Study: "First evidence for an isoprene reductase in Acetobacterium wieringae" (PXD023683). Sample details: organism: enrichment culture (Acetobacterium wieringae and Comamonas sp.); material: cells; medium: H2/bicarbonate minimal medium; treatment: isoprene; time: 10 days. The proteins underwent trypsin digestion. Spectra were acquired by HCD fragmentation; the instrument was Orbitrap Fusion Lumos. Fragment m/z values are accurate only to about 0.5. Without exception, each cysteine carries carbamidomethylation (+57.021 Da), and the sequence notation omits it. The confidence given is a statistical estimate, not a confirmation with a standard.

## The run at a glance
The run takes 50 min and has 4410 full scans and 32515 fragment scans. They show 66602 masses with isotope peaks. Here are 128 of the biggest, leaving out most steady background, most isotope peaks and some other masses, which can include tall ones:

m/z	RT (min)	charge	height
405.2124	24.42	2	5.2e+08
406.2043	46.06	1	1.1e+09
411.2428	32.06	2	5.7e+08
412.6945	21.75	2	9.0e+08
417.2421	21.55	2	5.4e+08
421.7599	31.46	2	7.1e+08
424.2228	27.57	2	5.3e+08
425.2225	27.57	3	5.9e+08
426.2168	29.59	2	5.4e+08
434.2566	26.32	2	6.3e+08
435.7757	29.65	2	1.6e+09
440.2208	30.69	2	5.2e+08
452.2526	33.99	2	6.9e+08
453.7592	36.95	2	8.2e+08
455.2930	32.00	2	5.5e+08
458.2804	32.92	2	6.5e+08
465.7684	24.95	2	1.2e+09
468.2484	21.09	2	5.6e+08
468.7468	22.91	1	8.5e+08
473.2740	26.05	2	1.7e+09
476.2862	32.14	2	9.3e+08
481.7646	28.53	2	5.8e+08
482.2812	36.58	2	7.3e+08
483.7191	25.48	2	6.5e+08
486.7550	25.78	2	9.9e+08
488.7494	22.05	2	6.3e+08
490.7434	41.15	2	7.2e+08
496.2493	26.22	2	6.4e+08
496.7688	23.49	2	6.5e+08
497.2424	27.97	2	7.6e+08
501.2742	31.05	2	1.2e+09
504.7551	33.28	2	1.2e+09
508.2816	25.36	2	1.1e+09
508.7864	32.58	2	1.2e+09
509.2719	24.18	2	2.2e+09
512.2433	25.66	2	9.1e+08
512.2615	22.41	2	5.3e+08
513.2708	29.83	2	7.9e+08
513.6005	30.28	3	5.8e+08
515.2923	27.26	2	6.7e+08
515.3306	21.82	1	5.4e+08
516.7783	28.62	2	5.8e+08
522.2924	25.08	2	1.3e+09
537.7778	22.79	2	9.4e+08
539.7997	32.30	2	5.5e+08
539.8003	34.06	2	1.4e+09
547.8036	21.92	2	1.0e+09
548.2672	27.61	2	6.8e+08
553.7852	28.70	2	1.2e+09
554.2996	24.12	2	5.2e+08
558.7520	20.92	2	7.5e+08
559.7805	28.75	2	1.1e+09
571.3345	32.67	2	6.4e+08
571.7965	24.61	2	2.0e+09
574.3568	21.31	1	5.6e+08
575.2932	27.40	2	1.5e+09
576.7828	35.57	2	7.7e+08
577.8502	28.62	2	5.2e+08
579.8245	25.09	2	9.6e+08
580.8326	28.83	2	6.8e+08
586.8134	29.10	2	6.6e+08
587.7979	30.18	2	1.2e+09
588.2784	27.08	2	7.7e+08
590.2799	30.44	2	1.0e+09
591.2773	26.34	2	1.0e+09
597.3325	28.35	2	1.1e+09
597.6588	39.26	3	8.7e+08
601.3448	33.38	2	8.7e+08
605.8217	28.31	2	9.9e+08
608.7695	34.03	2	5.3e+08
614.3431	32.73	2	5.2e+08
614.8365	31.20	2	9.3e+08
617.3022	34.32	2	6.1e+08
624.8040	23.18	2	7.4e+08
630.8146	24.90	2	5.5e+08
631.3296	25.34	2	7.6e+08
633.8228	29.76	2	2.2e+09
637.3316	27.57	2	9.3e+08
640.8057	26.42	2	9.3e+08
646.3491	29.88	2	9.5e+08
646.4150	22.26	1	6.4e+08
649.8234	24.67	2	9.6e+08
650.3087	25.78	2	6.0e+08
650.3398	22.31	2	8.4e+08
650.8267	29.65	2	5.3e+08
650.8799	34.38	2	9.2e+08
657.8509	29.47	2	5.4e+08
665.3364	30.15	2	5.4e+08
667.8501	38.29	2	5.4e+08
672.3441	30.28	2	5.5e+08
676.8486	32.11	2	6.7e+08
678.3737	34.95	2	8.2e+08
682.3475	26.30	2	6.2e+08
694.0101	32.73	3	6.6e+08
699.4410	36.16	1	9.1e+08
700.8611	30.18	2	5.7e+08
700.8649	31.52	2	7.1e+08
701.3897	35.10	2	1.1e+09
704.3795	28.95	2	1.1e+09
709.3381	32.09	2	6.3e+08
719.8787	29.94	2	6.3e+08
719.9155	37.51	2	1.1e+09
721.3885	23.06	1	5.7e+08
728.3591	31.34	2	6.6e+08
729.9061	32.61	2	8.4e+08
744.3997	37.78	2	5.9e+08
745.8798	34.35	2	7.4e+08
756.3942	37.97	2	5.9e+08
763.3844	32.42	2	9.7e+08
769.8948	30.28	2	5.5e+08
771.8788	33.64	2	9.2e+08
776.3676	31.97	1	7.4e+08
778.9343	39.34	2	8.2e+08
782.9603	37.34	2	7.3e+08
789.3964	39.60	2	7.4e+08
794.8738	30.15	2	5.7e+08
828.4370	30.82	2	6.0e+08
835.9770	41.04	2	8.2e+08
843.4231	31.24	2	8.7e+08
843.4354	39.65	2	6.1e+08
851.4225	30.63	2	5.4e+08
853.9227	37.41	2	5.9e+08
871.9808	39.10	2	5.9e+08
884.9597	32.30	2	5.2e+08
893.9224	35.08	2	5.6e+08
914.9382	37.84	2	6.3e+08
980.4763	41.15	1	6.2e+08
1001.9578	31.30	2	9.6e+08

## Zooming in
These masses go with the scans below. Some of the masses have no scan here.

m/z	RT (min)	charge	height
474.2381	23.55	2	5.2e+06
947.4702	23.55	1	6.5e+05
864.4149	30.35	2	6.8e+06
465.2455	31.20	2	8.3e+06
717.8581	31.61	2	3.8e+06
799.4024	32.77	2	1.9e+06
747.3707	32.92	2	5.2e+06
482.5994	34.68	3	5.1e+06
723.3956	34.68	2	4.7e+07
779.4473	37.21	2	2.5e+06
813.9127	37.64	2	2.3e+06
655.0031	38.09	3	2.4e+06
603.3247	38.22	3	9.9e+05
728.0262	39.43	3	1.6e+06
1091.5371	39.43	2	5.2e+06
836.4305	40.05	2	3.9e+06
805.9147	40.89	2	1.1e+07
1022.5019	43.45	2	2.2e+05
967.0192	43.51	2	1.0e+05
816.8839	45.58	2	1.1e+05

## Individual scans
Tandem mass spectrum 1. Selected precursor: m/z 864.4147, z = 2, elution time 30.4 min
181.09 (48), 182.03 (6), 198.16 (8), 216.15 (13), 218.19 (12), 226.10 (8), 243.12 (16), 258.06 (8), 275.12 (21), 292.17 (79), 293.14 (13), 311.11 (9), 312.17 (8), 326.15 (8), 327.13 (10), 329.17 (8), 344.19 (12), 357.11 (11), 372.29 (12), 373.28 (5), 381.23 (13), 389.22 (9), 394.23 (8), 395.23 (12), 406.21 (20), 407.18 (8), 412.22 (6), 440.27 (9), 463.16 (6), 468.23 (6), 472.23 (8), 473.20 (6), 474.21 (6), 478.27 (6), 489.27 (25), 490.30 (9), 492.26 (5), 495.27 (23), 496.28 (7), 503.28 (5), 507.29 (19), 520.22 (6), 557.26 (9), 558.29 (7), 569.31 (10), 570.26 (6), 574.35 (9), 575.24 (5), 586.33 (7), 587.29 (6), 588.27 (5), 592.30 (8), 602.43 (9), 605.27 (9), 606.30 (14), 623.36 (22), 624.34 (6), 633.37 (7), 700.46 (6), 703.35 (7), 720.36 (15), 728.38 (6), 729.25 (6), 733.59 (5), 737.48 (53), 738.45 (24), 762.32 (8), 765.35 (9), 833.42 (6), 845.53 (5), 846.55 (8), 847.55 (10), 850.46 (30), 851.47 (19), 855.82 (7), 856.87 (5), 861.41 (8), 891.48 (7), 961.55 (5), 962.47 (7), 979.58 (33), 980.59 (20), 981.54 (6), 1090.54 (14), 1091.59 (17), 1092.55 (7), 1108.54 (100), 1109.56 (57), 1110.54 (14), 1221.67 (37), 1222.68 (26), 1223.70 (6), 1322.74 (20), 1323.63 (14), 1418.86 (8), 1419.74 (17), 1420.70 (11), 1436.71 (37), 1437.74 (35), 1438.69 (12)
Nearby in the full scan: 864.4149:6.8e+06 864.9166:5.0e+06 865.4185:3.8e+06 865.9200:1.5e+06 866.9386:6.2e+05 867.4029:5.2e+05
Peptide call: YQNTIEEINQNYAK
How sure: high, 99%
Fragment annotation: 218.19: y(2) | 381.23: y(3) | 495.27: y(4) | 623.36: y(5) | 737.48: y(6) | 850.46: y(7) | 979.58: y(8) | 1108.54: y(9) | 1221.67: y(10) | 1322.74: y(11) | 1436.71: y(12) | 292.17: b(2) | 406.21: b(3) | 507.29: b(4) | 478.27: y(4)-NH3 | 605.27: y(5)-H2O | 606.30: y(5)-NH3 | 720.36: y(6)-NH3 | 833.42: y(7)-NH3 | 961.55: y(8)-H2O | 962.47: y(8)-NH3 | 1090.54: y(9)-H2O | 1419.74: y(12)-NH3 | 275.12: b(2)-NH3 | 389.22: b(3)-NH3 | 489.27: b(4)-H2O | 861.41: b(7)-NH3 | 592.30: a(5) | 602.43: b(5)-H2O or y(10)-H2O++ | 407.18: b(3) iso1 | 496.28: y(4) iso1 | 624.34: y(5) iso1 | 738.45: y(6) iso1 | 851.47: y(7) iso1 | 980.59: y(8) iso1 | 1109.56: y(9) iso1 | 1222.68: y(10) iso1 | 1323.63: y(11) iso1 | 1420.70: y(12)-NH3 iso1 | 1437.74: y(12) iso1

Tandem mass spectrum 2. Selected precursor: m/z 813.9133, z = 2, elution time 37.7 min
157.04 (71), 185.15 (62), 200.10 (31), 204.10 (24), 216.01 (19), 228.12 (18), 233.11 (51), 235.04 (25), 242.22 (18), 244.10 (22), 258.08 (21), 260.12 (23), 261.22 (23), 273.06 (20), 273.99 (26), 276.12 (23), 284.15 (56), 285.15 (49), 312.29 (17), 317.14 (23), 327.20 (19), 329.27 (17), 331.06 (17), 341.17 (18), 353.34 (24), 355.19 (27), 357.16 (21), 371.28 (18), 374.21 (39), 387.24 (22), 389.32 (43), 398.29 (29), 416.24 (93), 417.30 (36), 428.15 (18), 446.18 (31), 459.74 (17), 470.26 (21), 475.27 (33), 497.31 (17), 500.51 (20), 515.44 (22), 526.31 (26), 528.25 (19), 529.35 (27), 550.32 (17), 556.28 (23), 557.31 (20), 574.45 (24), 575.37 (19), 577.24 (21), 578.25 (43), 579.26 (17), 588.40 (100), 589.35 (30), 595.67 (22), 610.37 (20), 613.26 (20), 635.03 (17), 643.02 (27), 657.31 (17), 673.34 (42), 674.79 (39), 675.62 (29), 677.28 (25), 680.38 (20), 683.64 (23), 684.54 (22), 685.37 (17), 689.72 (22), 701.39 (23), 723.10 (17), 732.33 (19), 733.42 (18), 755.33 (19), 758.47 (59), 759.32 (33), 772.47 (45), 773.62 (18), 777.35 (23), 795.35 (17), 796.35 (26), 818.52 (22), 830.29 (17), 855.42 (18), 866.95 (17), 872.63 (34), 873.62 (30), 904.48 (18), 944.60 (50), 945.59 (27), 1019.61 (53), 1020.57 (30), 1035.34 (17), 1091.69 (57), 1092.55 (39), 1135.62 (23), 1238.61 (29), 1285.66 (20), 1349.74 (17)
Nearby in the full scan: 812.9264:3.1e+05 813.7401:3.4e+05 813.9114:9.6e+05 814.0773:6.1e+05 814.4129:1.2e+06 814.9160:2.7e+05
Peptide call: FIQM[+15.9949]FGDVVQEIGK
How sure: high, 99%
Fragment annotation: 204.10: y(2) | 317.14: y(3) | 446.18: y(4) | 574.45: y(5) | 673.34: y(6) | 772.47: y(7) | 944.60: y(9) | 1091.69: y(10) | 1238.61: y(11) | 389.32: b(3) | 855.42: b(7) | 371.28: b(3)-H2O | 233.11: a(2) | 773.62: y(7) iso1 | 945.59: y(9) iso1 | 1092.55: y(10) iso1

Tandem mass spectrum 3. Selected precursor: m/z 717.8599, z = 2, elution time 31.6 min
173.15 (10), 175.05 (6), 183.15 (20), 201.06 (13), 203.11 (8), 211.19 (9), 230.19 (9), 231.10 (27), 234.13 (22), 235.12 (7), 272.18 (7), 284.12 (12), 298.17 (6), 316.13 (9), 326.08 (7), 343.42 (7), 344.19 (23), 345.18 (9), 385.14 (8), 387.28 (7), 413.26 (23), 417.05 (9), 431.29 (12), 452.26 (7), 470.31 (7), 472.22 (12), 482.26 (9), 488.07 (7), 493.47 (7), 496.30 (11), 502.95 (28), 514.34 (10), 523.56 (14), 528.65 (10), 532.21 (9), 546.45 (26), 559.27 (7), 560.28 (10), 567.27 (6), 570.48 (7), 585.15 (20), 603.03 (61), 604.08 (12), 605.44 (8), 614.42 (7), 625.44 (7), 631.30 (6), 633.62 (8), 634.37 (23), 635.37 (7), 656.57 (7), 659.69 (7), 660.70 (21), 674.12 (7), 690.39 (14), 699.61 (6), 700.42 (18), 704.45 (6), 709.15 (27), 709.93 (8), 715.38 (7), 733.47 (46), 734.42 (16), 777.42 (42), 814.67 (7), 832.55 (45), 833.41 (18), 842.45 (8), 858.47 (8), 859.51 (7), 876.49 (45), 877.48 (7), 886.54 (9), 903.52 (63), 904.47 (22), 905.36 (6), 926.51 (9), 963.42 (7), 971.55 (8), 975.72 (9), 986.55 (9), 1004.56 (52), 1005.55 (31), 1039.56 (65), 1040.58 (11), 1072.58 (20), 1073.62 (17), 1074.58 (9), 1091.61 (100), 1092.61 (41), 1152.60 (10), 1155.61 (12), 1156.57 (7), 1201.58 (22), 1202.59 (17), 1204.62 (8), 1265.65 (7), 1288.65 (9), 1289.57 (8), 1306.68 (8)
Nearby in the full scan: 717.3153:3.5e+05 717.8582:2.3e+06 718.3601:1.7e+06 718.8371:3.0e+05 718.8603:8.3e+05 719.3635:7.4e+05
Peptide call: DDLSTAVVRDESK
How sure: high, 99%
Fragment annotation: 234.13: y(2) | 634.37: y(5) | 733.47: y(6) | 832.55: y(7) | 417.05: y(7)++ | 903.52: y(8) | 452.26: y(8)++ | 1004.56: y(9) | 502.95: y(9)++ | 1091.61: y(10) | 546.45: y(10)++ | 1204.62: y(11) | 603.03: y(11)++ | 231.10: b(2) | 344.19: b(3) | 431.29: b(4) | 532.21: b(5) | 1072.58: b(10) | 1201.58: b(11) | 1288.65: b(12) | 715.38: y(6)-H2O | 886.54: y(8)-NH3 | 986.55: y(9)-H2O | 326.08: b(3)-H2O | 413.26: b(4)-H2O | 514.34: b(5)-H2O | 203.11: a(2) | 316.13: a(3) | 709.15: parent-H2O++ | 635.37: y(5) iso1 | 734.42: y(6) iso1 | 833.41: y(7) iso1 | 904.47: y(8) iso1 | 1005.55: y(9) iso1 | 1092.61: y(10) iso1 | 1202.59: b(11) iso1 | 1289.57: b(12) iso1

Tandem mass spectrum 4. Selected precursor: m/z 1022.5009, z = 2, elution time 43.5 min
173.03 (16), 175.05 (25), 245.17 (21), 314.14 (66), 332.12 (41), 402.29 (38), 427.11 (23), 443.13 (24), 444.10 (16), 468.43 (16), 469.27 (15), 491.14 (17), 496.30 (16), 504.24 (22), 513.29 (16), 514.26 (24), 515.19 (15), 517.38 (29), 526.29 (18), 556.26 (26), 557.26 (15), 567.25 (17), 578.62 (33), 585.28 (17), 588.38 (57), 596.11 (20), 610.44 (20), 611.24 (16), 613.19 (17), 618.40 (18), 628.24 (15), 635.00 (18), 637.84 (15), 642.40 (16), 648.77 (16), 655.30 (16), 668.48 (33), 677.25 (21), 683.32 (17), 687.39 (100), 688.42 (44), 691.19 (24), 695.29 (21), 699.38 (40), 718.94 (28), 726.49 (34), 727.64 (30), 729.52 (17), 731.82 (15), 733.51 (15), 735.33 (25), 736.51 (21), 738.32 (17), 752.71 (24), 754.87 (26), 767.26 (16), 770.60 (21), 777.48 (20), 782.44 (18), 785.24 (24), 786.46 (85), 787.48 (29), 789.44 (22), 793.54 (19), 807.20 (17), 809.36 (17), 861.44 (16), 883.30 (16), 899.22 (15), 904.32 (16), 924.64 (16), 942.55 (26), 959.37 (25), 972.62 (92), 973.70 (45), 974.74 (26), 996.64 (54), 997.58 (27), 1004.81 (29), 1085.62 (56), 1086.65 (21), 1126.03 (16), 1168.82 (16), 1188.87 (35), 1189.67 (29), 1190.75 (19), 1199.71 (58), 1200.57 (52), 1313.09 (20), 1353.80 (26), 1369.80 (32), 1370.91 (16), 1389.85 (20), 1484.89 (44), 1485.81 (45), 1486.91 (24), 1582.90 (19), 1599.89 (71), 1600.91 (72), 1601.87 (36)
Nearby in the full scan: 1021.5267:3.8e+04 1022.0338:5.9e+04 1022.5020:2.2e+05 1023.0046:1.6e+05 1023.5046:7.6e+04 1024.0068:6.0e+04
Peptide call: DESIDN[+0.9840]GLNLWVVADNIR
How sure: fairly high, 95%
Fragment annotation: 175.05: y(1) | 402.29: y(3) | 517.38: y(4) | 588.38: y(5) | 687.39: y(6) | 786.46: y(7) | 972.62: y(8) | 1085.62: y(9) | 1199.71: y(10) | 1369.80: y(12) | 1484.89: y(13) | 1599.89: y(14) | 245.17: b(2) | 332.12: b(3) | 959.37: b(9) | 314.14: b(3)-H2O | 688.42: y(6) iso1 | 787.48: y(7) iso1 | 973.70: y(8) iso1 | 1086.65: y(9) iso1 | 1200.57: y(10) iso1 | 1370.91: y(12) iso1 | 1485.81: y(13) iso1 | 1600.91: y(14) iso1

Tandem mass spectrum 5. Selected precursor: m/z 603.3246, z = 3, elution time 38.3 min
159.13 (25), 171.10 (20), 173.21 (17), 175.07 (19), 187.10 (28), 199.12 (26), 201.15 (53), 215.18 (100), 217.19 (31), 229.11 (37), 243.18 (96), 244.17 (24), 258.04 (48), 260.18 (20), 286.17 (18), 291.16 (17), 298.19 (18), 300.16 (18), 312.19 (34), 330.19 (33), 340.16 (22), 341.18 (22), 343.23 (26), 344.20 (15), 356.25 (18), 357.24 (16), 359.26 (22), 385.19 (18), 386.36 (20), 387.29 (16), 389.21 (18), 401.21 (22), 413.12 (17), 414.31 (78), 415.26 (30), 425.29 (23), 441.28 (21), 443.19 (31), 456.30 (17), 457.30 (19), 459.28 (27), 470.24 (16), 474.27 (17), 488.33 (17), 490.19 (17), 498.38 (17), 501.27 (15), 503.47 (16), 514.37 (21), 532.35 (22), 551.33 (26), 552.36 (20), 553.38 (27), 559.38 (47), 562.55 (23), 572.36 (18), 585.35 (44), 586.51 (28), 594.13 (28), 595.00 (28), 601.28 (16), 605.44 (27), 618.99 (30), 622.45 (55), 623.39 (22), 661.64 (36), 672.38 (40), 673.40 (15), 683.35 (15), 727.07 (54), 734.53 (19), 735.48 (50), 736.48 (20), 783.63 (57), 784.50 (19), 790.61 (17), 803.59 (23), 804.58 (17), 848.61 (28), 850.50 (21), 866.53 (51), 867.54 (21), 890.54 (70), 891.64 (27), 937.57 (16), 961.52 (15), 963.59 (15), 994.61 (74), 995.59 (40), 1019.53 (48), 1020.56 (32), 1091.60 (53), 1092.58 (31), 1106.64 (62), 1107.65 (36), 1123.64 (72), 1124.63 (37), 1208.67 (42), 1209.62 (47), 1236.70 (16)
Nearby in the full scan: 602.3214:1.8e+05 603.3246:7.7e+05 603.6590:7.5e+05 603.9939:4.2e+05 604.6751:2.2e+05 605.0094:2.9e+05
Peptide call: IELSEIEGAMLAHPGIK
How sure: high, 99%
Fragment annotation: 260.18: y(2) | 159.13: y(3)++ | 414.31: y(4) | 551.33: y(5) | 622.45: y(6) | 735.48: y(7) | 866.53: y(8) | 937.57: y(9) | 994.61: y(10) | 1123.64: y(11) | 562.55: y(11)++ | 1236.70: y(12) | 618.99: y(12)++ | 683.35: y(13)++ | 727.07: y(14)++ | 783.63: y(15)++ | 243.18: b(2) | 356.25: b(3) | 443.19: b(4) | 572.36: b(5) | 594.13: b(11)++ | 215.18: a(2) | 415.26: y(4) iso1 | 623.39: y(6) iso1 | 736.48: y(7) iso1 | 867.54: y(8) iso1 | 995.59: y(10) iso1 | 1124.63: y(11) iso1

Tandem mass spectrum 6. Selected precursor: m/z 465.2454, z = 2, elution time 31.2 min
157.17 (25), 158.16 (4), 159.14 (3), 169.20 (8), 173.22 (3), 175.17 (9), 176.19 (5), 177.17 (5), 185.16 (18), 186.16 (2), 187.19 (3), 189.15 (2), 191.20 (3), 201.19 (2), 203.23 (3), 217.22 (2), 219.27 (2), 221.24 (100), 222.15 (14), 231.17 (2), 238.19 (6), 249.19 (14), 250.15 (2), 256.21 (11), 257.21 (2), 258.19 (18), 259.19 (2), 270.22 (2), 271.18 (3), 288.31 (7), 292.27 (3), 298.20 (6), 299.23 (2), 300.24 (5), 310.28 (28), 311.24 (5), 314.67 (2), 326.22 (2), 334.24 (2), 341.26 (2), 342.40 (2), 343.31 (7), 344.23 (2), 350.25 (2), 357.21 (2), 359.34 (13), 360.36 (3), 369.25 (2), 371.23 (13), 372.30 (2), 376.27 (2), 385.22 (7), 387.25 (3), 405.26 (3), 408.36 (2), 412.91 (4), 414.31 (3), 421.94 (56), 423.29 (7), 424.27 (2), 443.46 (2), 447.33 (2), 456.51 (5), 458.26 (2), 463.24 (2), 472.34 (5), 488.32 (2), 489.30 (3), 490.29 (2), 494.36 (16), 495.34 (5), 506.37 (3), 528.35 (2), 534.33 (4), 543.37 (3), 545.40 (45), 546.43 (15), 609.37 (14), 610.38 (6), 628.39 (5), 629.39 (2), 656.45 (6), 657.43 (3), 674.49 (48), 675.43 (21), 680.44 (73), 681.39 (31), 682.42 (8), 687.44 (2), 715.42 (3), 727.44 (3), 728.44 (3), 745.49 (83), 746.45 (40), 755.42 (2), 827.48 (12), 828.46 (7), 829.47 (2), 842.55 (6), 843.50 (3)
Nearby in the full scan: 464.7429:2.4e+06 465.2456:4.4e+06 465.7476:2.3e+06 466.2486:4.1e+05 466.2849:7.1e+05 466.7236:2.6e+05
Peptide call: SPAEWALR
How sure: high, 99%
Fragment annotation: 175.17: y(1) | 288.31: y(2) | 359.34: y(3) | 545.40: y(4) | 674.49: y(5) | 745.49: y(6) | 842.55: y(7) | 421.94: y(7)++ | 185.16: b(2) | 256.21: b(3) | 385.22: b(4) | 755.42: b(7) | 528.35: y(4)-NH3 | 656.45: y(5)-H2O | 238.19: b(3)-H2O | 157.17: a(2) or y(1)-H2O | 360.36: y(3) iso1 | 546.43: y(4) iso1 | 675.43: y(5) iso1 | 746.45: y(6) iso1 | 843.50: y(7) iso1

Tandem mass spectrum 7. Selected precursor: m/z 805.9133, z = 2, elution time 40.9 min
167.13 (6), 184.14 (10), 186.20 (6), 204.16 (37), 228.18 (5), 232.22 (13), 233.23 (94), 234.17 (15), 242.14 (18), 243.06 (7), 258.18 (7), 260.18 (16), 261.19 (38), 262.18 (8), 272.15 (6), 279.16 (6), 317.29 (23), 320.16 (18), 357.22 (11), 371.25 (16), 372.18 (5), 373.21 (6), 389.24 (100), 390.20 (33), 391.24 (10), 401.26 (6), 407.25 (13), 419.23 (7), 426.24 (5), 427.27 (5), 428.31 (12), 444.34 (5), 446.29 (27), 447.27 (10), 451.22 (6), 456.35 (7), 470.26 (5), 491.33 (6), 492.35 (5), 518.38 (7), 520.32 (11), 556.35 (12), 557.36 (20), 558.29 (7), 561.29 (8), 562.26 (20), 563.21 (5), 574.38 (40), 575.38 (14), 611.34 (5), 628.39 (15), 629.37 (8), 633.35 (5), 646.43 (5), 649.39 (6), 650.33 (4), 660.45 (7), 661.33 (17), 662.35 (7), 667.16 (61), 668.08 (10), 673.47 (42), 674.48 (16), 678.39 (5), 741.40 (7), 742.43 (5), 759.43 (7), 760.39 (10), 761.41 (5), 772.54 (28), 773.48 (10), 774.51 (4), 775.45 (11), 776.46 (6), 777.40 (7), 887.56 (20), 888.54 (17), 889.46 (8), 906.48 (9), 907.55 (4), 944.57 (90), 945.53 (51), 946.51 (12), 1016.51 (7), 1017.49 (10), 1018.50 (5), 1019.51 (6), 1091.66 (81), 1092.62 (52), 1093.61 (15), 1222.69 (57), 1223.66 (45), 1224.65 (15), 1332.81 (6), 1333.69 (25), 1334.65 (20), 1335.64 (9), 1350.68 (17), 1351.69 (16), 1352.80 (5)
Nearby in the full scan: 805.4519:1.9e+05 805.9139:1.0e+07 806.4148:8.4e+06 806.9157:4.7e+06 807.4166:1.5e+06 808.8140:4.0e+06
Compared with scan 2, this peptide measures about 16.00 Da lighter. The peaks in common include scan 2's y(2), y(3), y(4), y(5), y(6), y(7), y(9) and y(10). Shifted by that mass: scan 2's y(11) to 1222.69.
Peptide call: FIQMFGDVVQEIGK
How sure: high, 99%
Fragment annotation: 204.16: y(2) | 317.29: y(3) | 446.29: y(4) | 574.38: y(5) | 673.47: y(6) | 772.54: y(7) | 887.56: y(8) | 444.34: y(8)++ | 944.57: y(9) | 1091.66: y(10) | 1222.69: y(11) | 1350.68: y(12) | 261.19: b(2) | 389.24: b(3) | 520.32: b(4) | 186.20: y(2)-H2O | 428.31: y(4)-H2O | 556.35: y(5)-H2O | 557.36: y(5)-NH3 | 1332.81: y(12)-H2O | 1333.69: y(12)-NH3 | 371.25: b(3)-H2O | 649.39: b(5)-H2O | 1019.51: b(9)-H2O | 233.23: a(2) | 390.20: b(3) iso1 | 447.27: y(4) iso1 | 558.29: y(5)-NH3 iso1 | 575.38: y(5) iso1 | 674.48: y(6) iso1 | 773.48: y(7) iso1 | 945.53: y(9) iso1 | 1092.62: y(10) iso1 | 1223.66: y(11) iso1 | 1334.65: y(12)-NH3 iso1 | 1351.69: y(12) iso1

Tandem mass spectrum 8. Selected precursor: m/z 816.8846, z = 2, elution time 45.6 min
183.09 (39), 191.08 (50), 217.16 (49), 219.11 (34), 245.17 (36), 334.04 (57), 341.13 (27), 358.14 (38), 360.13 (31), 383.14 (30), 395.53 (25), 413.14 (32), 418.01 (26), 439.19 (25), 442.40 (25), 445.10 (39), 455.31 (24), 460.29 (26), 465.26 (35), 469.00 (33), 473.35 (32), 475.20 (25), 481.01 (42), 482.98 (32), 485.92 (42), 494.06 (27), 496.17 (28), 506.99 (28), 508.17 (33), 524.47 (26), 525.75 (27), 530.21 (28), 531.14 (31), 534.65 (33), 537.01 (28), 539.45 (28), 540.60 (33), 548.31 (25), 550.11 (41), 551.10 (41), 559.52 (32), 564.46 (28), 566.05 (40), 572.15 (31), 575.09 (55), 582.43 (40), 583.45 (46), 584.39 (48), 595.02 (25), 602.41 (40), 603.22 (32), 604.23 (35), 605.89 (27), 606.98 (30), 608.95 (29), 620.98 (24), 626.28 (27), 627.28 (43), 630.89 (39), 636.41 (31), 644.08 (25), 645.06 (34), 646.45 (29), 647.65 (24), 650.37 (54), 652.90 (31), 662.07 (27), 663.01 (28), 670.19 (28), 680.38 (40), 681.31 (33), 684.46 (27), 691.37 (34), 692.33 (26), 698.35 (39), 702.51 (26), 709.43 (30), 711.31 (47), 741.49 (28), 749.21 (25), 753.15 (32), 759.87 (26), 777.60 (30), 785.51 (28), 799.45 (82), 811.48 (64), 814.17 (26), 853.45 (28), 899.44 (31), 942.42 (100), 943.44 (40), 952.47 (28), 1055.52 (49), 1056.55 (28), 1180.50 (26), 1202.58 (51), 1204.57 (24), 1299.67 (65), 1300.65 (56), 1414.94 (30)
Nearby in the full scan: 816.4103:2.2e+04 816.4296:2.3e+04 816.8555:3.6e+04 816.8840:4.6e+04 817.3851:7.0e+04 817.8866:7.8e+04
Peptide call: AFDPFLMLDSFDSK
How sure: high, 99%
Fragment annotation: 496.17: y(4) | 698.35: y(6) | 811.48: y(7) | 942.42: y(8) | 1055.52: y(9) | 1202.58: y(10) | 1299.67: y(11) | 650.37: y(11)++ | 219.11: b(2) | 334.04: b(3) | 691.37: b(6) | 191.08: a(2) | 943.44: y(8) iso1 | 1056.55: y(9) iso1 | 1300.65: y(11) iso1

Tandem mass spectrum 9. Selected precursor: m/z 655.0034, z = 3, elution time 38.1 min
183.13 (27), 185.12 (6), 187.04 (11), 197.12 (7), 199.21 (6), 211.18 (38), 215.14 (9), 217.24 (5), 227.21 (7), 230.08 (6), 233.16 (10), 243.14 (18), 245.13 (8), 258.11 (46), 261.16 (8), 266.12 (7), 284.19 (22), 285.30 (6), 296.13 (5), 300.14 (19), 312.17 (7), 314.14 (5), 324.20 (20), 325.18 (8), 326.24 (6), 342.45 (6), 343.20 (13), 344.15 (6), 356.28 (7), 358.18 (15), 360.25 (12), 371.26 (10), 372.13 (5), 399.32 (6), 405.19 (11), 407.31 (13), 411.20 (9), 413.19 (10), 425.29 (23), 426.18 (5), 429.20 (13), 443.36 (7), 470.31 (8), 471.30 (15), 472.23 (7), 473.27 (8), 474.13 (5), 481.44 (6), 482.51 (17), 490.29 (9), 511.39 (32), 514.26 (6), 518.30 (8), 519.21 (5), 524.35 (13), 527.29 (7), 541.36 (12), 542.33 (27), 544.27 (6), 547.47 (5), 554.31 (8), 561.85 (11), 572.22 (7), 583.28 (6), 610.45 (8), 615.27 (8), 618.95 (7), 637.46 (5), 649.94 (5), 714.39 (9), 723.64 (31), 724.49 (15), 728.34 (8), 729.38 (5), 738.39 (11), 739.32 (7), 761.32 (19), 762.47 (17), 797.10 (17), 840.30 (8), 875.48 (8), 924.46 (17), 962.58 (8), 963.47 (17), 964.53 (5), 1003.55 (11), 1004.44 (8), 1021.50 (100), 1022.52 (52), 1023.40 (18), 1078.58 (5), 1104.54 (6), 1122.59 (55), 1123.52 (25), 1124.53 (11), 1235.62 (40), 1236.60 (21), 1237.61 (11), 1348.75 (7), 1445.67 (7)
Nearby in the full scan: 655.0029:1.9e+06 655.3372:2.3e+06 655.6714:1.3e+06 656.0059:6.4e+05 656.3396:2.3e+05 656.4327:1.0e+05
Peptide call: AGEIFPIITPYGYAADHK
How sure: high, 99%
Fragment annotation: 284.19: y(2) | 399.32: y(3) | 470.31: y(4) | 541.36: y(5) | 761.32: y(7) | 924.46: y(8) | 1021.50: y(9) | 511.39: y(9)++ | 1122.59: y(10) | 561.85: y(10)++ | 1235.62: y(11) | 1348.75: y(12) | 1445.67: y(13) | 723.64: y(13)++ | 797.10: y(14)++ | 258.11: b(3) | 371.26: b(4) | 518.30: b(5) | 615.27: b(6) | 728.34: b(7) | 266.12: y(2)-H2O | 524.35: y(5)-NH3 | 1104.54: y(10)-H2O | 714.39: y(13)-H2O++ | 738.39: b(14)-H2O++ | 230.08: a(3) | 343.20: a(4) | 490.29: a(5) | 1022.52: y(9) iso1 | 1123.52: y(10) iso1 | 1236.60: y(11) iso1

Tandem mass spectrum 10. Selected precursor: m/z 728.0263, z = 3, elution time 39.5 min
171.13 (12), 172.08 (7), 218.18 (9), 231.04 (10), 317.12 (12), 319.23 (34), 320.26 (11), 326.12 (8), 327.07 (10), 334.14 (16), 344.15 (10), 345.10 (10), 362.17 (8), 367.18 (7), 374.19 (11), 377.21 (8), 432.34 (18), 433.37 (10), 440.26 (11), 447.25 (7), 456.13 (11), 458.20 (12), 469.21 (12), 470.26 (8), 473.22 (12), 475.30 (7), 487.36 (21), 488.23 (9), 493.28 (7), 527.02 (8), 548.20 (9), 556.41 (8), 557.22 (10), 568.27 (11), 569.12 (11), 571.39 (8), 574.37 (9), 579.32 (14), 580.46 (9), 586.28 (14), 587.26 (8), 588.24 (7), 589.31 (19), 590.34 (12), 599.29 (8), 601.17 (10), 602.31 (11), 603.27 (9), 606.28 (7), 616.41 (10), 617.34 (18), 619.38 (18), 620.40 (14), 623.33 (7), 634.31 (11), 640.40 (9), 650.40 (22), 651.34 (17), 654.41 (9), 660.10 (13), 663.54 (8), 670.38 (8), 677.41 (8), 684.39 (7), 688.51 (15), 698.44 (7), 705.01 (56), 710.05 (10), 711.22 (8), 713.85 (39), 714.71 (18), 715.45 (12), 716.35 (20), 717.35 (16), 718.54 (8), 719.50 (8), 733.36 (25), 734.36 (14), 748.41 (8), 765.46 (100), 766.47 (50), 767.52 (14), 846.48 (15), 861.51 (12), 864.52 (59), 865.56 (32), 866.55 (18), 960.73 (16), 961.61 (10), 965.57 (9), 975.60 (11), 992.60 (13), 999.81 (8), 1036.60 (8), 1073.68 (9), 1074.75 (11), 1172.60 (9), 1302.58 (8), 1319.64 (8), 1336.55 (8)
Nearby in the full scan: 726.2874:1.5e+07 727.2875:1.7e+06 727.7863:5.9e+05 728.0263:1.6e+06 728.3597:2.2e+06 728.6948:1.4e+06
Peptide call: LGSNDFVIDDNQVDAFITAK
How sure: high, 99%
Fragment annotation: 218.18: y(2) | 319.23: y(3) | 432.34: y(4) | 579.32: y(5) | 650.40: y(6) | 765.46: y(7) | 864.52: y(8) | 992.60: y(9) | 1336.55: y(12) | 171.13: b(2) | 634.31: b(6) | 733.36: b(7) | 367.18: b(7)++ | 846.48: b(8) | 748.41: y(7)-NH3 | 975.60: y(9)-NH3 | 1319.64: y(12)-NH3 | 469.21: b(5)-H2O | 617.34: b(6)-NH3 | 1172.60: b(11)-H2O | 606.28: a(6) | 660.10: b(12)++ or y(12)-H2O++ | 716.35: b(7)-NH3 or y(13)-H2O++ | 734.36: b(7) iso1 | 766.47: y(7) iso1 | 865.56: y(8) iso1

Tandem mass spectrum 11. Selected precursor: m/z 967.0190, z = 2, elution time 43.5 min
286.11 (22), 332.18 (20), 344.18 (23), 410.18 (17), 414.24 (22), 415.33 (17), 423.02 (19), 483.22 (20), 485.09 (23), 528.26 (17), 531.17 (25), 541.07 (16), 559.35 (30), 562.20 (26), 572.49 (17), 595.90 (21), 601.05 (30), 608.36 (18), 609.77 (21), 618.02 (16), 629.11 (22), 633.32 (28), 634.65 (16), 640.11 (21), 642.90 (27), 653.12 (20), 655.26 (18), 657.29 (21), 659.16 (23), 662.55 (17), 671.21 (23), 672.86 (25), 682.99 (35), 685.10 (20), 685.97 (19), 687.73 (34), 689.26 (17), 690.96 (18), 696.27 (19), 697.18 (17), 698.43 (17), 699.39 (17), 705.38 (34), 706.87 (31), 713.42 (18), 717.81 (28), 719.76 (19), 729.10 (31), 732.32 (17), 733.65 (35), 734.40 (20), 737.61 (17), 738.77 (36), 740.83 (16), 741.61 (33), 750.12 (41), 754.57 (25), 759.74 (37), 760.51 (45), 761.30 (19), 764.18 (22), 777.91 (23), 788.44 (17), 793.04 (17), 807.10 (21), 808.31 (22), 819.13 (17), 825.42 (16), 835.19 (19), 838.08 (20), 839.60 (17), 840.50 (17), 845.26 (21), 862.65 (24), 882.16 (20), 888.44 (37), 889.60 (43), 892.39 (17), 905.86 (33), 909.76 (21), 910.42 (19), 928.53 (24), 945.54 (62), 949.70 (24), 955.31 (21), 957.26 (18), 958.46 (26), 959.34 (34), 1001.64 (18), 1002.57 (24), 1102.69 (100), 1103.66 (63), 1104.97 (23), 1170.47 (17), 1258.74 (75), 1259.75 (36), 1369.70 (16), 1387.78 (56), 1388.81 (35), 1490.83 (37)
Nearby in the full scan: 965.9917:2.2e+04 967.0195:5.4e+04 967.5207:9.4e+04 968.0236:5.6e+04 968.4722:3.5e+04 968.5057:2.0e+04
Peptide call: AMTELEGVTLESIVIATR
How sure: high, 99%
Fragment annotation: 559.35: y(5) | 888.44: y(8) | 1001.64: y(9) | 1102.69: y(10) | 1258.74: y(12) | 1387.78: y(13) | 732.32: b(7) | 286.11: b(3)-H2O | 528.26: b(5)-H2O | 657.29: b(6)-H2O | 1103.66: y(10) iso1 | 1259.75: y(12) iso1 | 1388.81: y(13) iso1

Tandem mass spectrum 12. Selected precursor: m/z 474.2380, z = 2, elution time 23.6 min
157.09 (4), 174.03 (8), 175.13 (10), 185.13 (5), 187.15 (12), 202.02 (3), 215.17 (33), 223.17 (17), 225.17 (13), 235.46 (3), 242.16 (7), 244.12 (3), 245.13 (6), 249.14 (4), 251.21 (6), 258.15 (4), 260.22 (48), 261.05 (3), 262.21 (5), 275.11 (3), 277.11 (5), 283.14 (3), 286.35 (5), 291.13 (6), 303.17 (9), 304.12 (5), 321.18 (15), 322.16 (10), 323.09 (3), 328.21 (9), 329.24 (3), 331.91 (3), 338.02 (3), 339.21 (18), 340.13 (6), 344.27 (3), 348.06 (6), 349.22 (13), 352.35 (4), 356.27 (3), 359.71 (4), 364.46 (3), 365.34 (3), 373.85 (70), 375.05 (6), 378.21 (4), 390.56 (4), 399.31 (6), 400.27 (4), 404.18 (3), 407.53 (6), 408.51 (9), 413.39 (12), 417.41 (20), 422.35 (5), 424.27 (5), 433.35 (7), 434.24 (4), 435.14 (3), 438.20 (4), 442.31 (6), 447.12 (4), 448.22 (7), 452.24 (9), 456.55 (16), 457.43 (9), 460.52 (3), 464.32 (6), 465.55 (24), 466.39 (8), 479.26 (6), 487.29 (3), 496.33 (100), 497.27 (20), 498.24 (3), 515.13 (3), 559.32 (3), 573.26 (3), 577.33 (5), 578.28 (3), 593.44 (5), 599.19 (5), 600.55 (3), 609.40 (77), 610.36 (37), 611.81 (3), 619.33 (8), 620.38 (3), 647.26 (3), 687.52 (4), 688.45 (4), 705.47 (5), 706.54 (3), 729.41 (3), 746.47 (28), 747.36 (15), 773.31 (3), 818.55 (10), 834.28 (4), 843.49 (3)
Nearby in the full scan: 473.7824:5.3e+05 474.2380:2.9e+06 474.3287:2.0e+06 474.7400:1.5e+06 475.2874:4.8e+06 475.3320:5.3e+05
Peptide call: NSHIFSSR
How sure: high, 99%
Fragment annotation: 175.13: y(1) | 262.21: y(2) | 349.22: y(3) | 496.33: y(4) | 609.40: y(5) | 746.47: y(6) | 373.85: y(6)++ | 417.41: y(7)++ | 339.21: b(3) | 452.24: b(4) | 479.26: y(4)-NH3 | 729.41: y(6)-NH3 | 185.13: b(2)-NH3 | 321.18: b(3)-H2O | 174.03: a(2) | 465.55: parent-H2O++ | 497.27: y(4) iso1 | 610.36: y(5) iso1 | 747.36: y(6) iso1

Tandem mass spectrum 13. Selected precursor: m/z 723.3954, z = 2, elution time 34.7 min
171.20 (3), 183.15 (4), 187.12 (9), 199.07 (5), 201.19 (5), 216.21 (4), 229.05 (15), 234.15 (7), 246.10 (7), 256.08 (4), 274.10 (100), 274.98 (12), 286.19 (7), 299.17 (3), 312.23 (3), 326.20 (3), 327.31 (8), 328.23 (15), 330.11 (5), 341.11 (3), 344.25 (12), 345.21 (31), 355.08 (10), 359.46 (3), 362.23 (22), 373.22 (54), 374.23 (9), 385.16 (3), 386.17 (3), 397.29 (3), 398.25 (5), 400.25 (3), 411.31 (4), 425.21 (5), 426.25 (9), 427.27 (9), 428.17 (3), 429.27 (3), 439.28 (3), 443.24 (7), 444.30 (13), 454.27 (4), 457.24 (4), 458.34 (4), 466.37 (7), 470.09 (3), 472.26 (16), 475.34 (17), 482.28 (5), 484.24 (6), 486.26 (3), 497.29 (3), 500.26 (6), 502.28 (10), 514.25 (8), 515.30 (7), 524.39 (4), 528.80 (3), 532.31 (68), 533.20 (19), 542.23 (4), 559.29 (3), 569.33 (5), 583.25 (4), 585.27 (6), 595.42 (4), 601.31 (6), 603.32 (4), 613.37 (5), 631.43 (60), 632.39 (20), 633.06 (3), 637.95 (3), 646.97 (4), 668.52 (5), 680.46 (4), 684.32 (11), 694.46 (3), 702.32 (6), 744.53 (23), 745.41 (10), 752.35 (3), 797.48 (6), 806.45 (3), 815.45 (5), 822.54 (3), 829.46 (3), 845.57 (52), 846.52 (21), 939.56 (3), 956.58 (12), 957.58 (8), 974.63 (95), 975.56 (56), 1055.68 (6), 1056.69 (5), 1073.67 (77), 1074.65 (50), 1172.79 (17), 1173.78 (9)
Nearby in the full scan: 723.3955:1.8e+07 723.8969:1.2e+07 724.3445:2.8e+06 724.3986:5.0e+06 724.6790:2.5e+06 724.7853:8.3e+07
Peptide call: SGEVVETIVGLQSK
How sure: high, 99%
Fragment annotation: 234.15: y(2) | 362.23: y(3) | 475.34: y(4) | 532.31: y(5) | 631.43: y(6) | 744.53: y(7) | 845.57: y(8) | 974.63: y(9) | 1073.67: y(10) | 1172.79: y(11) | 274.10: b(3) | 373.22: b(4) | 472.26: b(5) | 601.31: b(6) | 702.32: b(7) | 815.45: b(8) | 216.21: y(2)-H2O | 344.25: y(3)-H2O | 458.34: y(4)-NH3 | 613.37: y(6)-H2O | 956.58: y(9)-H2O | 1055.68: y(10)-H2O | 256.08: b(3)-H2O | 355.08: b(4)-H2O | 454.27: b(5)-H2O | 583.25: b(6)-H2O | 684.32: b(7)-H2O | 797.48: b(8)-H2O | 246.10: a(3) | 444.30: a(5) | 345.21: a(4) or y(3)-NH3 | 374.23: b(4) iso1 | 533.20: y(5) iso1 | 632.39: y(6) iso1 | 745.41: y(7) iso1 | 846.52: y(8) iso1 | 975.56: y(9) iso1 | 1074.65: y(10) iso1 | 1173.78: y(11) iso1

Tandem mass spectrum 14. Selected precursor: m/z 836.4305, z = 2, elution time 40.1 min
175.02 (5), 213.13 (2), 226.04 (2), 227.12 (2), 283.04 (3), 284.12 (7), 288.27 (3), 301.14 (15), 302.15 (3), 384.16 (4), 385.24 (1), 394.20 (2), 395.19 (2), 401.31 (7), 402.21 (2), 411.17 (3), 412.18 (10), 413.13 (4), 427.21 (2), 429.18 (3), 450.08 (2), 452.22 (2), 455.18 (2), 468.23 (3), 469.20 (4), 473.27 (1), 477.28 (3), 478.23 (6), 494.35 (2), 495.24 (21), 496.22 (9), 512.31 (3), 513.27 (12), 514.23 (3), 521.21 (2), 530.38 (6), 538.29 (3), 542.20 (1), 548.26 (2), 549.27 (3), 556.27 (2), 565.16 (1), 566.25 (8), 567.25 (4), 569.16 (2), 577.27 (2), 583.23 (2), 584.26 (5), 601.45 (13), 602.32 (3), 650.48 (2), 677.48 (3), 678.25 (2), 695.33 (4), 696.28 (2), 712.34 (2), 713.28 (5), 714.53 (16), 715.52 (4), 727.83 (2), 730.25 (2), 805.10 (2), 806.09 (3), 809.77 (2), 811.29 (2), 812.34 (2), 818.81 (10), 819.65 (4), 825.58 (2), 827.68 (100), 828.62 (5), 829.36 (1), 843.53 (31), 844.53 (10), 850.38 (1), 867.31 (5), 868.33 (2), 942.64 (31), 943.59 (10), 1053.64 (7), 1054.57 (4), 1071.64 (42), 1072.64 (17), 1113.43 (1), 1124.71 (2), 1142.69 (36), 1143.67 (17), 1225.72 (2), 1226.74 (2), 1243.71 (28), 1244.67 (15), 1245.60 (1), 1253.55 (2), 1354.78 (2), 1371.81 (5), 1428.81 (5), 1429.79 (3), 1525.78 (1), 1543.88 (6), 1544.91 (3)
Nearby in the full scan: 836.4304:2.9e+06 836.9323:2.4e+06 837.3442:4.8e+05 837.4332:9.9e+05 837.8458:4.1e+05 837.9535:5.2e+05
Peptide call: LEDDERAELAEILR
How sure: high, 98%
Fragment annotation: 288.27: y(2) | 401.31: y(3) | 530.38: y(4) | 601.45: y(5) | 714.53: y(6) | 843.53: y(7) | 602.32: b(5) | 1071.64: b(9) | 1142.69: b(10) | 512.31: y(4)-H2O | 825.58: y(7)-H2O | 584.26: b(5)-H2O | 812.34: b(7)-NH3 | 1243.71: a(11) | 827.68: parent-H2O++ | 402.21: y(3) iso1 | 844.53: y(7) iso1 | 1072.64: b(9) iso1 | 1143.67: b(10) iso1

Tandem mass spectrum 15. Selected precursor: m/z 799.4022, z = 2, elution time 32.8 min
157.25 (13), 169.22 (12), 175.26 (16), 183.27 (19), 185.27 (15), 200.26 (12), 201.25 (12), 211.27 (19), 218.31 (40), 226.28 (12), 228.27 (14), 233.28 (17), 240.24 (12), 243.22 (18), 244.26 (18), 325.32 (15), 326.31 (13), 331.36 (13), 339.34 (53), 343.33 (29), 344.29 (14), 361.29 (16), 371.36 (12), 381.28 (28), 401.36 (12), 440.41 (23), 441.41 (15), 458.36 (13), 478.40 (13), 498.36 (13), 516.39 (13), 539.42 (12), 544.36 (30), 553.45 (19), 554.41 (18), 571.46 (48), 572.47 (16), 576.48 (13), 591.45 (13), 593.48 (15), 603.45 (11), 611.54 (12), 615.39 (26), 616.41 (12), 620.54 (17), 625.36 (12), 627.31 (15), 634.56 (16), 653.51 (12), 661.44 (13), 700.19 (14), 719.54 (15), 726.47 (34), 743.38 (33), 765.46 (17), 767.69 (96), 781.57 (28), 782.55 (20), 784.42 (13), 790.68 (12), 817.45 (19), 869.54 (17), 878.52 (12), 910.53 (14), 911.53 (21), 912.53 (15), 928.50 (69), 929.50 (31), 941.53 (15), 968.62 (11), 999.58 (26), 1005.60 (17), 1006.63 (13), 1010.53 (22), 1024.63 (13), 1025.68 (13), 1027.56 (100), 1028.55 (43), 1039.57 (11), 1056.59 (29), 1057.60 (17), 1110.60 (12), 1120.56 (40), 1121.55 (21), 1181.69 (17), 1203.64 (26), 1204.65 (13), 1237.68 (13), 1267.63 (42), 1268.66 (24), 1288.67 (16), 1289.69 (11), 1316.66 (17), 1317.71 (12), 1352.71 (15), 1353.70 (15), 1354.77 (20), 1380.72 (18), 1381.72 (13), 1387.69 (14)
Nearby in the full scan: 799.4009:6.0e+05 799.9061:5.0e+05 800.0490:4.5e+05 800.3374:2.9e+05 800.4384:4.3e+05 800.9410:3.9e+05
Peptide call: NEHYAQGQVPLQTL
How sure: high, 99%
Fragment annotation: 233.28: y(2) | 361.29: y(3) | 571.46: y(5) | 1354.77: y(12) | 244.26: b(2) | 381.28: b(3) | 544.36: b(4) | 615.39: b(5) | 743.38: b(6) | 928.50: b(8) | 1027.56: b(9) | 1237.68: b(11) | 343.33: y(3)-H2O | 553.45: y(5)-H2O | 653.51: y(6)-NH3 | 781.57: y(7)-NH3 | 226.28: b(2)-H2O | 726.47: b(6)-NH3 | 910.53: b(8)-H2O | 1010.53: b(9)-NH3 | 516.39: a(4) | 790.68: parent-H2O++ | 572.47: y(5) iso1 | 616.41: b(5) iso1 | 929.50: b(8) iso1 | 1028.55: b(9) iso1

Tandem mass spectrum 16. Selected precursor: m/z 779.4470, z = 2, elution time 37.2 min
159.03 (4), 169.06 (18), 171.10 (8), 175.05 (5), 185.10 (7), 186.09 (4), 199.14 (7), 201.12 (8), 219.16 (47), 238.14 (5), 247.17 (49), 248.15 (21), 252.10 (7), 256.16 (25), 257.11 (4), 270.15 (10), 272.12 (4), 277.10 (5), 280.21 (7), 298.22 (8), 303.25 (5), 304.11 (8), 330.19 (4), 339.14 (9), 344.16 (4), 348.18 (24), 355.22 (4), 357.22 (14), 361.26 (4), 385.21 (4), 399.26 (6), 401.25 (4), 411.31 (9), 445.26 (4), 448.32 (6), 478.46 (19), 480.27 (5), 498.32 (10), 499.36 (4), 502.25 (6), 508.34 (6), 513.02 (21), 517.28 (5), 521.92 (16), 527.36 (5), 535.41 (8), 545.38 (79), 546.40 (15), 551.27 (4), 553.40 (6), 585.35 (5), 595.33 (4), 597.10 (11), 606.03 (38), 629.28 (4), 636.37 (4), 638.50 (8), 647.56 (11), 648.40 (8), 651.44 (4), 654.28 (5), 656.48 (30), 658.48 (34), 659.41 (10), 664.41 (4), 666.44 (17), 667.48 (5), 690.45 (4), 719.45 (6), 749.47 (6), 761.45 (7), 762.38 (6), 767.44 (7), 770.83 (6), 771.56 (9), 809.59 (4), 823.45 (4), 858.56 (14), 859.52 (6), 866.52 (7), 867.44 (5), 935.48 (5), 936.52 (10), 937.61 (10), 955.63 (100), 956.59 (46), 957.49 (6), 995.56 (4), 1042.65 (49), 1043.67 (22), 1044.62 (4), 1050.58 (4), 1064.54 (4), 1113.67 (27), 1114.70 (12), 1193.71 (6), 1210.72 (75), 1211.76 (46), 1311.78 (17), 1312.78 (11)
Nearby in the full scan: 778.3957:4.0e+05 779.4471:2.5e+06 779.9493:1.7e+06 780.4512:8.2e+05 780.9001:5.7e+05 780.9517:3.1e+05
Peptide call: FVTPASPSILPSITK
How sure: high, 99%
Fragment annotation: 248.15: y(2) | 361.26: y(3) | 448.32: y(4) | 545.38: y(5) | 658.48: y(6) | 771.56: y(7) | 858.56: y(8) | 955.63: y(9) | 478.46: y(9)++ | 1042.65: y(10) | 521.92: y(10)++ | 1113.67: y(11) | 1210.72: y(12) | 606.03: y(12)++ | 1311.78: y(13) | 656.48: y(13)++ | 247.17: b(2) | 348.18: b(3) | 445.26: b(4) | 344.16: y(3)-NH3 | 527.36: y(5)-H2O | 513.02: y(10)-H2O++ | 1193.71: y(12)-NH3 | 597.10: y(12)-H2O++ | 647.56: y(13)-H2O++ | 330.19: b(3)-H2O | 498.32: b(5)-H2O | 585.35: b(6)-H2O | 995.56: b(10)-H2O | 219.16: a(2) | 499.36: b(5)-H2O iso1 | 546.40: y(5) iso1 | 659.41: y(6) iso1 | 859.52: y(8) iso1 | 956.59: y(9) iso1 | 1043.67: y(10) iso1 | 1114.70: y(11) iso1 | 1211.76: y(12) iso1 | 1312.78: y(13) iso1

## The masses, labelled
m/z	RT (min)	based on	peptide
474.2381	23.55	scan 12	NSHIFSSR
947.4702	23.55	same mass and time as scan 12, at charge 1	NSHIFSSR
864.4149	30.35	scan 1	YQNTIEEINQNYAK
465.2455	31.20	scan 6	SPAEWALR
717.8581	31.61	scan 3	DDLSTAVVRDESK
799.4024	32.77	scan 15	NEHYAQGQVPLQTL
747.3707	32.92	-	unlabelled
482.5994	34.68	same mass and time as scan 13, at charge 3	SGEVVETIVGLQSK
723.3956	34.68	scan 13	SGEVVETIVGLQSK
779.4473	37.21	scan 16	FVTPASPSILPSITK
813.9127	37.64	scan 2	FIQM[+15.9949]FGDVVQEIGK
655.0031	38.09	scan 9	AGEIFPIITPYGYAADHK
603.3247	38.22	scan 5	IELSEIEGAMLAHPGIK
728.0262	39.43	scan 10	LGSNDFVIDDNQVDAFITAK
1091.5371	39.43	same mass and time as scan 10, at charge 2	LGSNDFVIDDNQVDAFITAK
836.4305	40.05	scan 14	LEDDERAELAEILR
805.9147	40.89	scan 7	FIQMFGDVVQEIGK
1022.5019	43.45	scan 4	DESIDN[+0.9840]GLNLWVVADNIR
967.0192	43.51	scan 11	AMTELEGVTLESIVIATR
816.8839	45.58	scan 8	AFDPFLMLDSFDSK